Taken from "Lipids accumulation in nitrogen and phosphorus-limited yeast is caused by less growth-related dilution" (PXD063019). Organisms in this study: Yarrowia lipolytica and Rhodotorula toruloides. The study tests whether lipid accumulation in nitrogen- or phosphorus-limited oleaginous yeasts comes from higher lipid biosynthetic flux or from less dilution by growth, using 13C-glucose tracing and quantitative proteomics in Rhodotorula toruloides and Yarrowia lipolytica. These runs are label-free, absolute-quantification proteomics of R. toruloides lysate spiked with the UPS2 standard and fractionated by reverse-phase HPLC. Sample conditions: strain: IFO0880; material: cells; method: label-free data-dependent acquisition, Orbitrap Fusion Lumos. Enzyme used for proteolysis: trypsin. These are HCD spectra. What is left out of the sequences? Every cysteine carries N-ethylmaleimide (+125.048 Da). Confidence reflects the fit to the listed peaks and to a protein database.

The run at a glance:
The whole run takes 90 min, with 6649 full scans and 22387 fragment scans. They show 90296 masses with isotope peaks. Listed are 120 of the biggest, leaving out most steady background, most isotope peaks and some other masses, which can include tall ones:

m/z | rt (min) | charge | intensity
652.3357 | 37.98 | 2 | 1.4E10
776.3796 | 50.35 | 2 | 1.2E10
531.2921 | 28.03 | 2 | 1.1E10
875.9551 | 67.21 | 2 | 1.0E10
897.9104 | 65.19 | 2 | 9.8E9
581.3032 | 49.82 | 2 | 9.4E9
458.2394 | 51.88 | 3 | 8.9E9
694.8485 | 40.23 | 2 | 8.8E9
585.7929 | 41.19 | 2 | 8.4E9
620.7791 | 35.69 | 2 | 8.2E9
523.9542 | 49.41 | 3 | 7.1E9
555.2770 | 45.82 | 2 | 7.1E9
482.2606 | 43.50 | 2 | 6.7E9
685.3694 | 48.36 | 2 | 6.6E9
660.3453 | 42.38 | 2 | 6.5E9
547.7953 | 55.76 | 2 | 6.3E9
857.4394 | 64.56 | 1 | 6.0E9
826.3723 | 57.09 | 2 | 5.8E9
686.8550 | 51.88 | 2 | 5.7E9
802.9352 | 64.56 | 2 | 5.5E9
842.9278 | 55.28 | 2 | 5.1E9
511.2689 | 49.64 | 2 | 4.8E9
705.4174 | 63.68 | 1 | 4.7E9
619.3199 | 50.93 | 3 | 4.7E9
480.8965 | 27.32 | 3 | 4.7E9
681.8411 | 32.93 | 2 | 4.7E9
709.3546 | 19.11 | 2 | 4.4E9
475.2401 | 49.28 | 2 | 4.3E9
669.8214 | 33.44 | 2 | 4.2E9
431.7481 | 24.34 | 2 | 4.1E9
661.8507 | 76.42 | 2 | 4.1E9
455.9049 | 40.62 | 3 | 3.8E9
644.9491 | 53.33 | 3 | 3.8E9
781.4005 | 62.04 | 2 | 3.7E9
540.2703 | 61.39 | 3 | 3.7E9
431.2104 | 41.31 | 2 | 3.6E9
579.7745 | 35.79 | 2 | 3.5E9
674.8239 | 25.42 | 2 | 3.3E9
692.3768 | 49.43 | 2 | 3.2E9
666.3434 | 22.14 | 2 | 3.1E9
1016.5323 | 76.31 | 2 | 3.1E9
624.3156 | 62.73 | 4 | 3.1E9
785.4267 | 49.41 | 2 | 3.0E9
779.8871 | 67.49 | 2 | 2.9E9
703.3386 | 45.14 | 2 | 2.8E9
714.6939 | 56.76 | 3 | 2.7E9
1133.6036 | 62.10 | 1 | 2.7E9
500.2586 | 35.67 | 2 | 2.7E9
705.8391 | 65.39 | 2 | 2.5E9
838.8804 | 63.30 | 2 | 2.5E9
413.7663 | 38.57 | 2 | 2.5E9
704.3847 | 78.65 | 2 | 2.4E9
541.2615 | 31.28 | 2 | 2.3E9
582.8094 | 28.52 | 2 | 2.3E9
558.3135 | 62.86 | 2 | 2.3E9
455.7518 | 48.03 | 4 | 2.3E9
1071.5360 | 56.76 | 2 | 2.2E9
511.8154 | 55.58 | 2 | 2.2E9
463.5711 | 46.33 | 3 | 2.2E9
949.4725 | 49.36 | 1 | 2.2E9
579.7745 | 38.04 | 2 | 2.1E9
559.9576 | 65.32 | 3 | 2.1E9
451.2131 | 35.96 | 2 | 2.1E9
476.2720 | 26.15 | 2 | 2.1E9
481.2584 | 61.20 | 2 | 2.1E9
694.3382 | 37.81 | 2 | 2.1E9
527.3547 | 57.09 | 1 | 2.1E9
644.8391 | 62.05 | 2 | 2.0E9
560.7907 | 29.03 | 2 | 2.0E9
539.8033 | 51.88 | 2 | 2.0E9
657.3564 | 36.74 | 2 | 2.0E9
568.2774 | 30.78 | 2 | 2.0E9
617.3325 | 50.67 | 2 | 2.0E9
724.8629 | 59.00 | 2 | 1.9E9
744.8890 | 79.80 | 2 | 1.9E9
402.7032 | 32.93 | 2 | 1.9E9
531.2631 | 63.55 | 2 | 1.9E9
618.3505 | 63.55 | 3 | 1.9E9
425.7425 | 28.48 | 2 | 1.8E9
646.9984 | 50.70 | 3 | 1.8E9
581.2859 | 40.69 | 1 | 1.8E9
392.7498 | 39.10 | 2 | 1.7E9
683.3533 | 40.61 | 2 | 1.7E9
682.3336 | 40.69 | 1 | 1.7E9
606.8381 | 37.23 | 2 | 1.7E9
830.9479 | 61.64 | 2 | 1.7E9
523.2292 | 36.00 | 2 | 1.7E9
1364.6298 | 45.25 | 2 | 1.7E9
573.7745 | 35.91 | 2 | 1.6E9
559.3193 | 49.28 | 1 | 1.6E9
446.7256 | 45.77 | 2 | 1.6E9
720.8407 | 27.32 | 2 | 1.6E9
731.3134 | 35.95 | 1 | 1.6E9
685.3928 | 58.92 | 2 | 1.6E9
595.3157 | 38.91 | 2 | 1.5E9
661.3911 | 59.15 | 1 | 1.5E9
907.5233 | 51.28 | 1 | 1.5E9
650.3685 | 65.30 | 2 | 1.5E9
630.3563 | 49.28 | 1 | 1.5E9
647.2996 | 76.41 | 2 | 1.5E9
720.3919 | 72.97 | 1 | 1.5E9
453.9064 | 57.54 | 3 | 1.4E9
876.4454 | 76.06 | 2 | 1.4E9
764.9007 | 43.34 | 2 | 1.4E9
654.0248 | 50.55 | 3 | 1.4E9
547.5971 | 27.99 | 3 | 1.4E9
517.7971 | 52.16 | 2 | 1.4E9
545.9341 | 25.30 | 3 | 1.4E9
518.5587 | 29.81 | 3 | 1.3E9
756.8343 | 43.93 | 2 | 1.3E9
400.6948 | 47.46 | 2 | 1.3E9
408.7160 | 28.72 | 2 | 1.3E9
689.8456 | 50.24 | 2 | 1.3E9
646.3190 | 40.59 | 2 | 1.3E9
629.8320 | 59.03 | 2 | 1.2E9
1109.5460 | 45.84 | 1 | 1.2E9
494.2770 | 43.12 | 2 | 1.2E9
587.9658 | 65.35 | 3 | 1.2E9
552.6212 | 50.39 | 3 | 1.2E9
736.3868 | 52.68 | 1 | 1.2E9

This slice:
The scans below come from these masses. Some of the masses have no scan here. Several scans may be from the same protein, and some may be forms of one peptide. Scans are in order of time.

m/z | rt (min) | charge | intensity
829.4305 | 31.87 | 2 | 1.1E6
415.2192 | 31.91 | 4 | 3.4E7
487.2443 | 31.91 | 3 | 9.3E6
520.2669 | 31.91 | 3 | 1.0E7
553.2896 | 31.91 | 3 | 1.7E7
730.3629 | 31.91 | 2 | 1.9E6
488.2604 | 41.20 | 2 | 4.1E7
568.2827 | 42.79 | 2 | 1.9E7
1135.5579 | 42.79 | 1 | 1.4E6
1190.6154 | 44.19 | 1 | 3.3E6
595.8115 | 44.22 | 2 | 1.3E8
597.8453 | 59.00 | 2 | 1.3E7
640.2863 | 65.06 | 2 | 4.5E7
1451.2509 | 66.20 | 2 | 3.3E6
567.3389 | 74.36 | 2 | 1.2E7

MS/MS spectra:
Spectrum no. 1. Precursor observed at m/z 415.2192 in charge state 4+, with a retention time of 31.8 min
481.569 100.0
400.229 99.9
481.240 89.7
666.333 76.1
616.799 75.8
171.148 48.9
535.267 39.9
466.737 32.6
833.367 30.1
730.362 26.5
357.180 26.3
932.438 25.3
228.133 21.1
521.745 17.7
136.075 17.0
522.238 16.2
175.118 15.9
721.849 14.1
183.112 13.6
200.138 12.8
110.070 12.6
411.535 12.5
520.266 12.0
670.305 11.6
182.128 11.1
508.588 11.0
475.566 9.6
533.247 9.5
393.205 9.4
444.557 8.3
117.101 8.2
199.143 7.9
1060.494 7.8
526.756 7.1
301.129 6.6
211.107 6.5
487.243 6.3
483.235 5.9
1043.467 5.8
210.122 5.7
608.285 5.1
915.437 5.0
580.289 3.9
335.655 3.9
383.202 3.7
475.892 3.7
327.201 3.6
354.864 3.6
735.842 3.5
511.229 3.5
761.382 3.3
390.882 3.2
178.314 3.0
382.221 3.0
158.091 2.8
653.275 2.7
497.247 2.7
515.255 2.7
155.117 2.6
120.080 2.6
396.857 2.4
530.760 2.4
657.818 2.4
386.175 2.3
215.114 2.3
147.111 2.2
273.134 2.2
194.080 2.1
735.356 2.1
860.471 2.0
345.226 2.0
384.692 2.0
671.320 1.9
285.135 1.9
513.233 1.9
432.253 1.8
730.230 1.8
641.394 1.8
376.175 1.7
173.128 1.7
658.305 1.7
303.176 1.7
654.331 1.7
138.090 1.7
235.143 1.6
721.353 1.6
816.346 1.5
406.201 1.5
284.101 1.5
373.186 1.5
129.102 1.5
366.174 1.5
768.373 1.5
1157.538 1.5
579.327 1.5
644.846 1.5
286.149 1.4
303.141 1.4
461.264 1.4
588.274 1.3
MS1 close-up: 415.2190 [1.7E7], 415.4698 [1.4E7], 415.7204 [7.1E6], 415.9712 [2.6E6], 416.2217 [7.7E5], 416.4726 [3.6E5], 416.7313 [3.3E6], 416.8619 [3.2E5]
Ions assigned: 175.12: y1+ +R, 303.18: y2+ +Q, 400.23: y3+ +P, 515.26: y4+ +D, 393.21: y6++ +NR, 466.74: y7++ +F, 535.27: y8++ +H, 357.18: y8+++, 616.80: y9++ +Y, 411.54: y9+++, 666.33: y10++ +V, 444.56: y10+++, 730.36: y11++ +Q, 487.24: y11+++, 520.27: y12+++ +V, 199.14: b2+ +VV, 327.20: b3+ +Q, 158.09: y1-NH3+, 286.15: y2-NH3+, 382.22: y3-H2O+, 383.20: y3-NH3+, 497.25: y4-H2O+, 654.33: y5-NH3+, 768.37: y6-NH3+, 384.69: y6-NH3++, 915.44: y7-NH3+, 526.76: y8-NH3++, 608.29: y9-NH3++, 657.82: y10-NH3++, 721.35: y11-H2O++, 721.85: y11-NH3++, 171.15: a2+, 200.14: internal VQ-CO, 228.13: internal VQ, 273.13: internal YH-CO, 285.14: internal HF, 301.13: internal YH, 386.18: internal NRD, 533.25: internal FNRD, 110.07: imm H, 120.08: imm F, 136.08: imm Y
Plausible peptides:
  VVQVYHFNRDPQR - confident, 99%

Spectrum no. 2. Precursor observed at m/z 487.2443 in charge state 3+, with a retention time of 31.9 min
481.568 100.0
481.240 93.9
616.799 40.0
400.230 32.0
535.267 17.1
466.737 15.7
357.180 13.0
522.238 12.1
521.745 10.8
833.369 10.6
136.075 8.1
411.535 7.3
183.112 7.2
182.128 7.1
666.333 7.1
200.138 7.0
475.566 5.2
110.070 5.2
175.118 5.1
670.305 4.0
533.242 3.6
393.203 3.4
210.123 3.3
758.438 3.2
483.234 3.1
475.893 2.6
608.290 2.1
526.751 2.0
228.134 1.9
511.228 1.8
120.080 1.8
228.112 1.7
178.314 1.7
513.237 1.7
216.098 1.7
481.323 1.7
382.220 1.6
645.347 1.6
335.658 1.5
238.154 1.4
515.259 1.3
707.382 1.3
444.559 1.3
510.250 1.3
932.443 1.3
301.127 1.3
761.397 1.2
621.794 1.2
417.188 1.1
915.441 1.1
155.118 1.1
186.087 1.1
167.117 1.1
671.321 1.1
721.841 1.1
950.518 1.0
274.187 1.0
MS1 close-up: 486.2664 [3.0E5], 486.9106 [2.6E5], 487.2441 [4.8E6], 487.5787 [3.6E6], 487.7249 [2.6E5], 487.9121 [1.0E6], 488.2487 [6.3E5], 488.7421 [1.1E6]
Relative to scan 1, this peptide measures about 198.14 Da lighter. The two peak together, so the shorter may have broken off the longer in the ion source. Recurring here: scan 1's y6++, y7++, y8++, y8+++, y9++, y9+++, y10++ and y10+++.
Ions assigned: 175.12: y1+ +R, 400.23: y3+ +PQ, 515.26: y4+ +D, 393.20: y6++ +NR, 466.74: y7++ +F, 535.27: y8++ +H, 357.18: y8+++, 616.80: y9++ +Y, 411.54: y9+++, 666.33: y10++ +V, 444.56: y10+++, 228.13: b2+ +QV, 382.22: y3-H2O+, 915.44: y7-NH3+, 526.75: y8-NH3++, 608.29: y9-NH3++, 210.12: b2-H2O+, 510.25: b4-H2O+, 511.23: b4-NH3+, 521.75: b8-H2O++, 522.24: b8-NH3++, 200.14: a2+, 481.24: p-H2O+++, 481.57: p-NH3+++, 301.13: internal YH, 533.24: internal FNRD, 110.07: imm H, 120.08: imm F, 136.08: imm Y
Plausible peptides:
  QVYHFNRDPQR - confident, 99%

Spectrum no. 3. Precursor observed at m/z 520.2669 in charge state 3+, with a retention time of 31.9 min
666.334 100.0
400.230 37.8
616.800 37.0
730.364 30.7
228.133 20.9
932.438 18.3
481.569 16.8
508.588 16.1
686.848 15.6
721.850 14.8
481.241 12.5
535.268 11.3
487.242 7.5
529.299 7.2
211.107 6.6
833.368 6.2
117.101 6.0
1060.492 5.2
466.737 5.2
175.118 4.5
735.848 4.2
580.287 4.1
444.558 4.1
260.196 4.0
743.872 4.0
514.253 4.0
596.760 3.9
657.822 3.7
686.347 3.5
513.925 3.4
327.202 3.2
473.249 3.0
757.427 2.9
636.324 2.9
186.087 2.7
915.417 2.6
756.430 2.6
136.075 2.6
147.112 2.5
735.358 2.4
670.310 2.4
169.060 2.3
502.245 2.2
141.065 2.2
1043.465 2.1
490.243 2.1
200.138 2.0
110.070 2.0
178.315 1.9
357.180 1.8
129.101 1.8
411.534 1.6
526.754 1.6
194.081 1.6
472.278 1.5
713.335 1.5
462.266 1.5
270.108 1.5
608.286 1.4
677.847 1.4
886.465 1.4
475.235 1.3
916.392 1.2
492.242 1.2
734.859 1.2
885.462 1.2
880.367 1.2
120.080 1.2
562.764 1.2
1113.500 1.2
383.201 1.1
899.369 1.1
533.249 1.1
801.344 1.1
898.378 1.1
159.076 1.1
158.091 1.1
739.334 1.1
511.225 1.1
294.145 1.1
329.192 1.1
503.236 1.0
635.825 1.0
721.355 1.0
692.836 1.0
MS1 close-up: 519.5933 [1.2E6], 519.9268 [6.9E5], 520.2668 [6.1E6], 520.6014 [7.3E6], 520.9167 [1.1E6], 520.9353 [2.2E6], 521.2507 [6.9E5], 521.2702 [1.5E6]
Relative to scan 2, the neutral mass is about 99.07 Da heavier. The two peak together, so the shorter may have broken off the longer in the ion source. Shared peaks include scan 2's y1+, y3+, y7++, y8++, y9++, y9+++, y10++ and y10+++. Shifted by that mass: that scan's b2+ to 327.20 (b3+ here).
Ions assigned: 175.12: y1+ +R, 400.23: y3+ +PQ, 466.74: y7++, 535.27: y8++ +H, 616.80: y9++ +Y, 411.53: y9+++, 666.33: y10++ +V, 444.56: y10+++, 730.36: y11++ +Q, 487.24: y11+++, 228.13: b2+ +VQ, 327.20: b3+ +V, 580.29: b9++, 692.84: b11++ +PQ, 158.09: y1-NH3+, 383.20: y3-NH3+, 526.75: y8-NH3++, 608.29: y9-NH3++, 657.82: y10-NH3++, 721.36: y11-H2O++, 721.85: y11-NH3++, 211.11: b2-NH3+, 514.25: b8-NH3++, 200.14: a2+, 533.25: internal FNRD, 110.07: imm H, 120.08: imm F, 136.08: imm Y
Plausible peptides:
  VQVYHFNRDPQR - confident, 99%

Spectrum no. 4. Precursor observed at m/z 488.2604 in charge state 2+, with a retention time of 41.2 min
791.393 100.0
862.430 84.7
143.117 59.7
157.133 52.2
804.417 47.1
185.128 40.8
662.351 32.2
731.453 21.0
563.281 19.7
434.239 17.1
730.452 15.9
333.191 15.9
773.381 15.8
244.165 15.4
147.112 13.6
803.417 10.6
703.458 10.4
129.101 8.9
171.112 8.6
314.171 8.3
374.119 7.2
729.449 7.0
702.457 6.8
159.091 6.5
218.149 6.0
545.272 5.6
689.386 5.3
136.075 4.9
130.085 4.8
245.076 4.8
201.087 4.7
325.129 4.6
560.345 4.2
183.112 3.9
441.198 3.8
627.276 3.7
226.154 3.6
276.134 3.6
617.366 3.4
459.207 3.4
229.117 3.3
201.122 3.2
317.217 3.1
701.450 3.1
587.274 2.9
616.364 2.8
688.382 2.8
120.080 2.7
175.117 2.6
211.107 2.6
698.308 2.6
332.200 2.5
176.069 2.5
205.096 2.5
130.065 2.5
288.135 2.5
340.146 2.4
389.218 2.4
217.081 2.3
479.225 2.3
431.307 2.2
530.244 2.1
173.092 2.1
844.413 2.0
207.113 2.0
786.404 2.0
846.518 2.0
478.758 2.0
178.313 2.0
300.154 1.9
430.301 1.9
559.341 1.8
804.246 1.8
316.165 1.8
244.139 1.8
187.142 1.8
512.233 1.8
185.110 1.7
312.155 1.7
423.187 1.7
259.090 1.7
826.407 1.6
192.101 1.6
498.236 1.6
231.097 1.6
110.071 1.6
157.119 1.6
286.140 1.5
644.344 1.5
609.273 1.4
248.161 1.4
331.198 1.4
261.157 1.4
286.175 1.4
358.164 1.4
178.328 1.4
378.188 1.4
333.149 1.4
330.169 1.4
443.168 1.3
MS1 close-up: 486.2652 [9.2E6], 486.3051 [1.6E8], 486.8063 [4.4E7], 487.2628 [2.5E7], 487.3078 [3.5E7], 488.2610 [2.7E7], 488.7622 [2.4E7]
Ions assigned: 147.11: y1+ +K, 333.19: y2+ +W, 434.24: y3+ +T, 563.28: y4+ +E, 662.35: y5+ +V, 791.39: y6+ +E, 862.43: y7+ +A, 185.13: b2+ +LA, 314.17: b3+ +E, 129.10: y1-H2O+, 130.09: y1-NH3+, 316.17: y2-NH3+, 545.27: y4-H2O+, 644.34: y5-H2O+, 773.38: y6-H2O+, 844.41: y7-H2O+, 157.13: a2+, 286.18: a3+, 173.09: internal AE-CO, 201.09: internal AE, 201.12: internal EV-CO, 211.11: internal EV-H2O, 229.12: internal EV, 231.10: internal ET, 288.14: internal TW, 300.15: internal AEV, 459.21: internal EVET, 159.09: imm W
Plausible peptides:
  LAEVETWK - confident, 99%
Apparently also in the isolation window: GIDEELVAK/2 at m/z 487.26, with 171.11: b2+, 218.15: y2+, 286.14: b3+, 317.22: y3+, 430.30: y4+, 559.34: y5+, 688.38: y6+, 803.42: y7+

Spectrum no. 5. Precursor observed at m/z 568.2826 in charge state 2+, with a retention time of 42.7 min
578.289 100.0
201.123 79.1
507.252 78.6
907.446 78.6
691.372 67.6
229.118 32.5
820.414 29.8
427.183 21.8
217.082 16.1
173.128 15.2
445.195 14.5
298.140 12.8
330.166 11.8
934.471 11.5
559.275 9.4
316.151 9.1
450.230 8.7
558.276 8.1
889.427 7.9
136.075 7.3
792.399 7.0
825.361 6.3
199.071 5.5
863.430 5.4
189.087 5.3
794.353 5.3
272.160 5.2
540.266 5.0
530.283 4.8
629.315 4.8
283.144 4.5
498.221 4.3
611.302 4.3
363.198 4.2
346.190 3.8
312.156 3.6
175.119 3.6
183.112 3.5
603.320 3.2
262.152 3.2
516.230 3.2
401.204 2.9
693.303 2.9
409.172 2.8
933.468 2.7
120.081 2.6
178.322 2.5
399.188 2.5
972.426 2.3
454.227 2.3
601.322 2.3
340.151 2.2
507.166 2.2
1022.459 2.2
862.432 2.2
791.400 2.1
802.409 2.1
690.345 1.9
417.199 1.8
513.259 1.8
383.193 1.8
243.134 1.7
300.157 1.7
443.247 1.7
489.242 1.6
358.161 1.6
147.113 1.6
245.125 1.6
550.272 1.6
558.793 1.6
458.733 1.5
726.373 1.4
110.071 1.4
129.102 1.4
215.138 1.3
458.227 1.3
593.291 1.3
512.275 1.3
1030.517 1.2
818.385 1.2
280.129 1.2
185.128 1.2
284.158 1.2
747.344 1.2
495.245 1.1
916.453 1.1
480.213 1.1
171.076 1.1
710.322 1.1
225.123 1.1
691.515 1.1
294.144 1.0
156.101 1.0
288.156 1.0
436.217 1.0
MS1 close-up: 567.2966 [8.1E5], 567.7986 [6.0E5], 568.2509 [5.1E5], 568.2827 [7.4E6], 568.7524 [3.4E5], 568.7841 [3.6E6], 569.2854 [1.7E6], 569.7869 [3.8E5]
Ions assigned: 175.12: y1+ +R, 262.15: y2+ +S, 363.20: y3+ +T, 450.23: y4+ +S, 507.25: y5+ +G, 578.29: y6+ +A, 691.37: y7+ +L, 346.19: y7++, 820.41: y8+ +E, 907.45: y9+ +S, 454.23: y9++, 229.12: b2+ +DL, 316.15: b3+ +S, 445.20: b4+ +E, 558.28: b5+ +L, 629.32: b6+ +A, 245.13: y2-NH3+, 489.24: y5-H2O+, 802.41: y8-H2O+, 298.14: b3-H2O+, 427.18: b4-H2O+, 540.27: b5-H2O+, 611.30: b6-H2O+, 201.12: a2+, 288.16: a3+, 417.20: a4+, 530.28: a5+, 601.32: a6+, 559.28: p-H2O++, 171.08: internal ST-H2O, 185.13: internal LA, 189.09: internal ST, 199.07: internal SE-H2O, 215.14: internal EL-CO, 217.08: internal SE, 225.12: internal EL-H2O, 243.13: internal EL, 312.16: internal LSE-H2O, 330.17: internal LSE, 401.20: internal SELA, 443.25: internal LSEL
Plausible peptides:
  DLSELAGSTSR - confident, 99%

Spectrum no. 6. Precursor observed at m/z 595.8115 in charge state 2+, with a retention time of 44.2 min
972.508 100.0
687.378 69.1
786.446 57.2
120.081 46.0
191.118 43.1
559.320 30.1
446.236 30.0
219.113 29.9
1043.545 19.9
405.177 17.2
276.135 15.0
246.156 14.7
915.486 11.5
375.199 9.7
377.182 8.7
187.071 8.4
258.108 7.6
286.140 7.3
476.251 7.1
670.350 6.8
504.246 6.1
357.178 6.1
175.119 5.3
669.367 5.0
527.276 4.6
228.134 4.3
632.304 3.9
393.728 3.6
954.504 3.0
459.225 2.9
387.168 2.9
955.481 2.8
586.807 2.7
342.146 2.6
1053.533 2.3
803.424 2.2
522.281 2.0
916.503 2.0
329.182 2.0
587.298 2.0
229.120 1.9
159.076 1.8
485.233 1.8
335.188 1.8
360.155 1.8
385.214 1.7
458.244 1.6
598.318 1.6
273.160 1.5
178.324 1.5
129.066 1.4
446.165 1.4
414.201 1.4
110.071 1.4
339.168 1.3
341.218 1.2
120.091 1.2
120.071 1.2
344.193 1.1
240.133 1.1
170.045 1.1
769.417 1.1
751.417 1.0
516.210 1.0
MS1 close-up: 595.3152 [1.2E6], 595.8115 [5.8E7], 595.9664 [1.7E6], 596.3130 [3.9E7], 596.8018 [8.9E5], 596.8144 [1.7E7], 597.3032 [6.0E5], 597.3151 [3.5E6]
Ions assigned: 175.12: y1+ +R, 246.16: y2+ +A, 375.20: y3+ +E, 446.24: y4+ +A, 559.32: y5+ +I, 687.38: y6+ +Q, 344.19: y6++, 786.45: y7+ +V, 393.73: y7++, 915.49: y8+ +E, 458.24: y8++, 972.51: y9+ +G, 1043.55: y10+ +A, 522.28: y10++, 219.11: b2+ +FA, 276.14: b3+ +G, 405.18: b4+ +E, 504.25: b5+ +V, 632.30: b6+ +Q, 669.37: y6-H2O+, 670.35: y6-NH3+, 335.19: y6-H2O++, 769.42: y7-NH3+, 385.21: y7-NH3++, 954.50: y9-H2O+, 955.48: y9-NH3+, 387.17: b4-H2O+, 191.12: a2+, 377.18: a4+, 476.25: a5+, 586.81: p-H2O++, 587.30: p-NH3++, 129.07: internal AG, 159.08: internal GE-CO, 187.07: internal GE, 228.13: internal VQ, 229.12: internal EV, 258.11: internal AGE, 286.14: internal GEV, 339.17: internal EVQ-H2O, 341.22: internal VQI, 357.18: internal EVQ, 414.20: internal GEVQ, 120.08: imm F
Plausible peptides:
  FAGEVQIAEAR - confident, 99%

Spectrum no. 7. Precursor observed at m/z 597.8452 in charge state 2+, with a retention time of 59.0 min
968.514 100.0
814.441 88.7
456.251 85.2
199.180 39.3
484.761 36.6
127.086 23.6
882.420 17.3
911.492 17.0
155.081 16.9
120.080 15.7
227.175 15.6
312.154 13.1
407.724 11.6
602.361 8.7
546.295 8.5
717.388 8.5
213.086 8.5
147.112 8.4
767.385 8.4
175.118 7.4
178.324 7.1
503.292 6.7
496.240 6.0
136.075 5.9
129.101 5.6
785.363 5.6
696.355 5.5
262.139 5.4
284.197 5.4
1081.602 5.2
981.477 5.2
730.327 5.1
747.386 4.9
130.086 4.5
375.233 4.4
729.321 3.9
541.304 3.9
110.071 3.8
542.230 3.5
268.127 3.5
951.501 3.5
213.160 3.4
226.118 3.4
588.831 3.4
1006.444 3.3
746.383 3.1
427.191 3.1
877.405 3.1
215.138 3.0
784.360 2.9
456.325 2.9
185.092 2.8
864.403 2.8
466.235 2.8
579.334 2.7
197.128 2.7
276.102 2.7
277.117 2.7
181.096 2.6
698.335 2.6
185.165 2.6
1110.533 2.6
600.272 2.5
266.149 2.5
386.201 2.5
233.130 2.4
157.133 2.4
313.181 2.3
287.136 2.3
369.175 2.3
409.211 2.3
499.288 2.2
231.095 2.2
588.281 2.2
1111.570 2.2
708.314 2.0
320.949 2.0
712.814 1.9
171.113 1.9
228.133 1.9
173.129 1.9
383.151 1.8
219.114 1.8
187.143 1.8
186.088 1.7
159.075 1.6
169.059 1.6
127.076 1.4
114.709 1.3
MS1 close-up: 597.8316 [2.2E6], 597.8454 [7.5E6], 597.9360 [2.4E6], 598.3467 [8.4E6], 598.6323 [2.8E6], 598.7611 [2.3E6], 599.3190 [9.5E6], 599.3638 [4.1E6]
Ions assigned: 175.12: y1+ +R, 375.23: y3+ +SL, 503.29: y4+ +Q, 602.36: y5+ +V, 717.39: y6+ +D, 814.44: y7+ +P, 407.72: y7++, 911.49: y8+ +P, 456.25: y8++, 968.51: y9+ +G, 484.76: y9++, 1081.60: y10+ +L, 541.30: y10++, 227.18: b2+ +LL, 284.20: b3+ +G, 199.18: a2+, 127.09: internal GP-CO, 155.08: internal GP, 171.11: internal LG, 185.09: internal PD-CO, 213.09: internal PD, 228.13: internal VQ, 312.15: internal PDV
Plausible peptides:
  LLGPPDVQSLR - confident, 99%

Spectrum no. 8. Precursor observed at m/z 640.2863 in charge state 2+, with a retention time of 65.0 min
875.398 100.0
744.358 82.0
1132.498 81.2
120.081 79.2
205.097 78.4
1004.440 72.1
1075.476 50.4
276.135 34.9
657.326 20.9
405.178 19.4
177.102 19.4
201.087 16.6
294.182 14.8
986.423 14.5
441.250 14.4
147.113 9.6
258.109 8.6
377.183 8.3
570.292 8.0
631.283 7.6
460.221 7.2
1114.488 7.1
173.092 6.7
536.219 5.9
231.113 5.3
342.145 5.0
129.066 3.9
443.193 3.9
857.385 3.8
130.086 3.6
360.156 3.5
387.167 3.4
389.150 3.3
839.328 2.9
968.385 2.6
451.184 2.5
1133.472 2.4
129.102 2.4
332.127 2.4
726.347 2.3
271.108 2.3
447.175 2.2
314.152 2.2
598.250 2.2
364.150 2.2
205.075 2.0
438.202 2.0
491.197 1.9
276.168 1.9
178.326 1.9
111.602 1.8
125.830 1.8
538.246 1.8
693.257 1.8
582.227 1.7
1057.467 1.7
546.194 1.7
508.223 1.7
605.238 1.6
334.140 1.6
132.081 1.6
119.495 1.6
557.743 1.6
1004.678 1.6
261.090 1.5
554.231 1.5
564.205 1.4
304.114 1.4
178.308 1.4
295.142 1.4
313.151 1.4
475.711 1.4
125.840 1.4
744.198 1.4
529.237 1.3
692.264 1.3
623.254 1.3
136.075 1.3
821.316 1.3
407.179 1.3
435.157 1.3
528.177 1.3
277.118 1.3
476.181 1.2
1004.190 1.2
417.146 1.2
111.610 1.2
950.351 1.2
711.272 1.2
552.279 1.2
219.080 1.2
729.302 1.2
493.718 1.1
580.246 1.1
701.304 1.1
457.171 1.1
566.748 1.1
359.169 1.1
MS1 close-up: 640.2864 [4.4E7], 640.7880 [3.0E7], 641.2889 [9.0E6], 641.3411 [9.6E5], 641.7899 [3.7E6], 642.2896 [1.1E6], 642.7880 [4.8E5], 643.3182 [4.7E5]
Ions assigned: 147.11: y1+ +K, 294.18: y2+ +F, 441.25: y3+ +F, 570.29: y4+ +E, 657.33: y5+ +S, 744.36: y6+ +S, 875.40: y7+ +M, 438.20: y7++, 1004.44: y8+ +E, 1075.48: y9+ +A, 538.25: y9++, 1132.50: y10+ +G, 566.75: y10++, 205.10: b2+ +FG, 276.14: b3+ +A, 405.18: b4+ +E, 536.22: b5+ +M, 623.25: b6+ +S, 839.33: b8+ +SE, 1133.47: b10+ +FF, 129.10: y1-H2O+, 130.09: y1-NH3+, 552.28: y4-H2O+, 726.35: y6-H2O+, 857.39: y7-H2O+, 986.42: y8-H2O+, 493.72: y8-H2O++, 1057.47: y9-H2O+, 529.24: y9-H2O++, 1114.49: y10-H2O+, 557.74: y10-H2O++, 387.17: b4-H2O+, 605.24: b6-H2O+, 821.32: b8-H2O+, 968.39: b9-H2O+, 177.10: a2+, 377.18: a4+, 508.22: a5+, 631.28: p-H2O++, 129.07: internal GA, 173.09: internal AE-CO, 201.09: internal AE, 219.08: internal MS, 258.11: internal GAE, 261.09: internal EM, 277.12: internal EF, 304.11: internal SSE, 332.13: internal AEM, 364.15: internal SEF, 389.15: internal GAEM, 435.16: internal EMSS, 451.18: internal SSEF, 120.08: imm F
Plausible peptides:
  FGAEMSSEFFK - confident, 99%

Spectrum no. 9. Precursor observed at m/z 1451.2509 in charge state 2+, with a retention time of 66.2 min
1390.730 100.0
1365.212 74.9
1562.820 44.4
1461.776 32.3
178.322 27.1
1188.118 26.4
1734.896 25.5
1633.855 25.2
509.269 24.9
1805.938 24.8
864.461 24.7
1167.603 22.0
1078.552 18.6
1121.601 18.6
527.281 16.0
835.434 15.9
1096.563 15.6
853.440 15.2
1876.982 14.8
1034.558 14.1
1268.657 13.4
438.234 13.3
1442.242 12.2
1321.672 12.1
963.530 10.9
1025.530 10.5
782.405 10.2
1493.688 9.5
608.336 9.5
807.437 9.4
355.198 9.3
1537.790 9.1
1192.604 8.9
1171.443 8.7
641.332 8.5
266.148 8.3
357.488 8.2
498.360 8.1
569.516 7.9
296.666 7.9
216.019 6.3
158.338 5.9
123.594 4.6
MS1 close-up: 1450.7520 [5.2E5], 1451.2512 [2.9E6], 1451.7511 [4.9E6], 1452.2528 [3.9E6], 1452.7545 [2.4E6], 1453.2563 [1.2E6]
Ions assigned: 608.34: y6+, 807.44: y8+ +AQ, 864.46: y9+ +G, 963.53: y10+ +V, 1034.56: y11+ +A, 1121.60: y12+ +S, 1390.73: y15+ +PTA, 1461.78: y16+ +A, 1562.82: y17+ +T, 1633.86: y18+ +A, 1734.90: y19+ +T, 1805.94: y20+ +A, 1876.98: y21+ +A, 1188.12: y27++, 1365.21: y31++, 527.28: b6+, 782.41: b9+ +PAS, 853.44: b10+ +A, 1025.53: b12+ +TA, 1096.56: b13+ +A, 1167.60: b14+ +A, 1268.66: b15+ +T, 438.23: b5-H2O+, 509.27: b6-H2O+, 835.43: b10-H2O+, 1078.55: b13-H2O+, 1321.67: b16-H2O+, 1442.24: p-H2O++, 355.20: internal PSVA
Plausible peptides:
  ATPSVAPASATAAATATAPTASAVGAQATAFAK - confident, 99%

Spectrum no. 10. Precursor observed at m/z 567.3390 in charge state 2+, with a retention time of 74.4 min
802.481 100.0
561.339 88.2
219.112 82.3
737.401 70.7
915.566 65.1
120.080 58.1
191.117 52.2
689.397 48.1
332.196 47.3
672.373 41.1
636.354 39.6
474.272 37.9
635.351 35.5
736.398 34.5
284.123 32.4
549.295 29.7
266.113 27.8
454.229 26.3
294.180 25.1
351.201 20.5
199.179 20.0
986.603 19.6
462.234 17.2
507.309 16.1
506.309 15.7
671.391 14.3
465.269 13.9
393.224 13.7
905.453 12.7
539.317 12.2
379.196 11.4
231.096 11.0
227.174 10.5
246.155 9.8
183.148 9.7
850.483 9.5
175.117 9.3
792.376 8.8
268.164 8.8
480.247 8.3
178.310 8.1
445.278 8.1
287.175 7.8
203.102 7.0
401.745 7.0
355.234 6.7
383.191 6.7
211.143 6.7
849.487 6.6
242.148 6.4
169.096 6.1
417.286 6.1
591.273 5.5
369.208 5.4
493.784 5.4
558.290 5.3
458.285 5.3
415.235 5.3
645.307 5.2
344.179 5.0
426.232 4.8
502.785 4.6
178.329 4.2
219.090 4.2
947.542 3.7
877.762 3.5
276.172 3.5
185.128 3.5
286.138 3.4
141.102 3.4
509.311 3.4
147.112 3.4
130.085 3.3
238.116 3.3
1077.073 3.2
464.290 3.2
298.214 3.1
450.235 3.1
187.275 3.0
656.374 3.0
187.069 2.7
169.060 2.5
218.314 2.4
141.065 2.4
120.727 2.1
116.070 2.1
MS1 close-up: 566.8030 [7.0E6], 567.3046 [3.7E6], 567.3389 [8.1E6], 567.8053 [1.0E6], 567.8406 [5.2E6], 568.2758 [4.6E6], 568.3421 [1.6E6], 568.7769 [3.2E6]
Ions assigned: 147.11: y1+ +K, 294.18: y2+ +F, 464.29: y4+ +AV, 561.34: y5+ +P, 689.40: y6+ +Q, 802.48: y7+ +I, 401.75: y7++, 915.57: y8+ +I, 458.29: y8++, 986.60: y9+ +A, 219.11: b2+ +FA, 332.20: b3+ +I, 445.28: b4+ +I, 130.09: y1-NH3+, 276.17: y2-H2O+, 672.37: y6-NH3+, 191.12: a2+, 417.29: a4+, 141.10: internal PA-CO, 169.10: internal PA, 185.13: internal AI, 199.18: internal II-CO, 227.17: internal II, 242.15: internal IQ, 268.16: internal PAV, 298.21: internal AII, 355.23: internal IIQ, 415.24: internal PAVF, 120.08: imm F
Plausible peptides:
  FAIIQPAVFK - confident, 99%
Apparently also in the isolation window: EGPLTELFAR/2 at m/z 566.80, with 175.12: y1+, 187.07: b2+, 246.16: y2+, 284.12: b3+, 393.22: y3+, 506.31: y4+, 635.35: y5+, 736.40: y6+, 849.49: y7+

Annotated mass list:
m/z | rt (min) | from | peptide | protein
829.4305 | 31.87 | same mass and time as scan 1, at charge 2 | VVQVYHFNRDPQR | ubiquitinyl hydrolase 1 (A0A2T0A6B4)
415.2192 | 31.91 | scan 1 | VVQVYHFNRDPQR | ubiquitinyl hydrolase 1 (A0A2T0A6B4)
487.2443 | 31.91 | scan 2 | QVYHFNRDPQR | ubiquitinyl hydrolase 1 (A0A2T0A6B4)
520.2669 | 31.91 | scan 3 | VQVYHFNRDPQR | ubiquitinyl hydrolase 1 (A0A2T0A6B4)
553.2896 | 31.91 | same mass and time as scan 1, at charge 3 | VVQVYHFNRDPQR | ubiquitinyl hydrolase 1 (A0A2T0A6B4)
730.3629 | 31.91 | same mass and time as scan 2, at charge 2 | QVYHFNRDPQR | ubiquitinyl hydrolase 1 (A0A2T0A6B4)
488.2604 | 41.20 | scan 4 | LAEVETWK | ABC transporter transmembrane region 2-domain containing protein (A0A0K3CLL2)
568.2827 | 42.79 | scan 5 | DLSELAGSTSR | ABC transporter transmembrane region 2-domain containing protein (A0A0K3CLL2)
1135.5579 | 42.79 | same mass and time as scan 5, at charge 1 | DLSELAGSTSR | ABC transporter transmembrane region 2-domain containing protein (A0A0K3CLL2)
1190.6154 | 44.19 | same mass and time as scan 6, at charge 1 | FAGEVQIAEAR | BY PROTMAP: gi|472584730|gb|EMS22316.1| ribonucleoside-diphosphate reductase subunit M2 [Rhodosporidium toruloides NP11] gi|647399163|emb|CDR43674.1| RHTO0S08e04280g1_1 [Rhodosporidium toruloides] (A0A0K3CET0)
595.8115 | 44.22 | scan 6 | FAGEVQIAEAR | BY PROTMAP: gi|472584730|gb|EMS22316.1| ribonucleoside-diphosphate reductase subunit M2 [Rhodosporidium toruloides NP11] gi|647399163|emb|CDR43674.1| RHTO0S08e04280g1_1 [Rhodosporidium toruloides] (A0A0K3CET0)
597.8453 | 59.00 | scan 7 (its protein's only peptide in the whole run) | LLGPPDVQSLR | BY PROTMAP: gi|472587370|gb|EMS24869.1| actin-interacting protein 3 [Rhodosporidium toruloides NP11] gi|647401299|emb|CDR47439.1| RHTO0S14e03708g1_1 [Rhodosporidium toruloides] (A0A0K3CAE6) (rests on one peptide)
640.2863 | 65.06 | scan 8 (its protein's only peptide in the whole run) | FGAEMSSEFFK | Monopolin complex subunit Csm1/Pcs1 C-terminal domain-containing protein (A0A2T0A4T9) (rests on one peptide)
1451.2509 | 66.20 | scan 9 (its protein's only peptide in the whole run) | ATPSVAPASATAAATATAPTASAVGAQATAFAK | Mitochondrial import inner membrane translocase subunit TIM23 (A0A0K3C7Q2) (rests on one peptide)
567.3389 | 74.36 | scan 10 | FAIIQPAVFK | ubiquitinyl hydrolase 1 (A0A2T0A6B4)

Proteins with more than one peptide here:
- Scans 1, 2, 3 and 10: 4 peptides of ubiquitinyl hydrolase 1 (AAT19DRAFT_15125, A0A2T0A6B4). These scans cover residues 1064-1076 and 1115-1124 of its 1166 residues.
- Scans 4 and 5: 2 peptides of ABC transporter transmembrane region 2-domain containing protein (FGENESH: predicted gene_10.295, A0A0K3CLL2). These scans cover residues 477-487 and 775-782 of its 797 residues.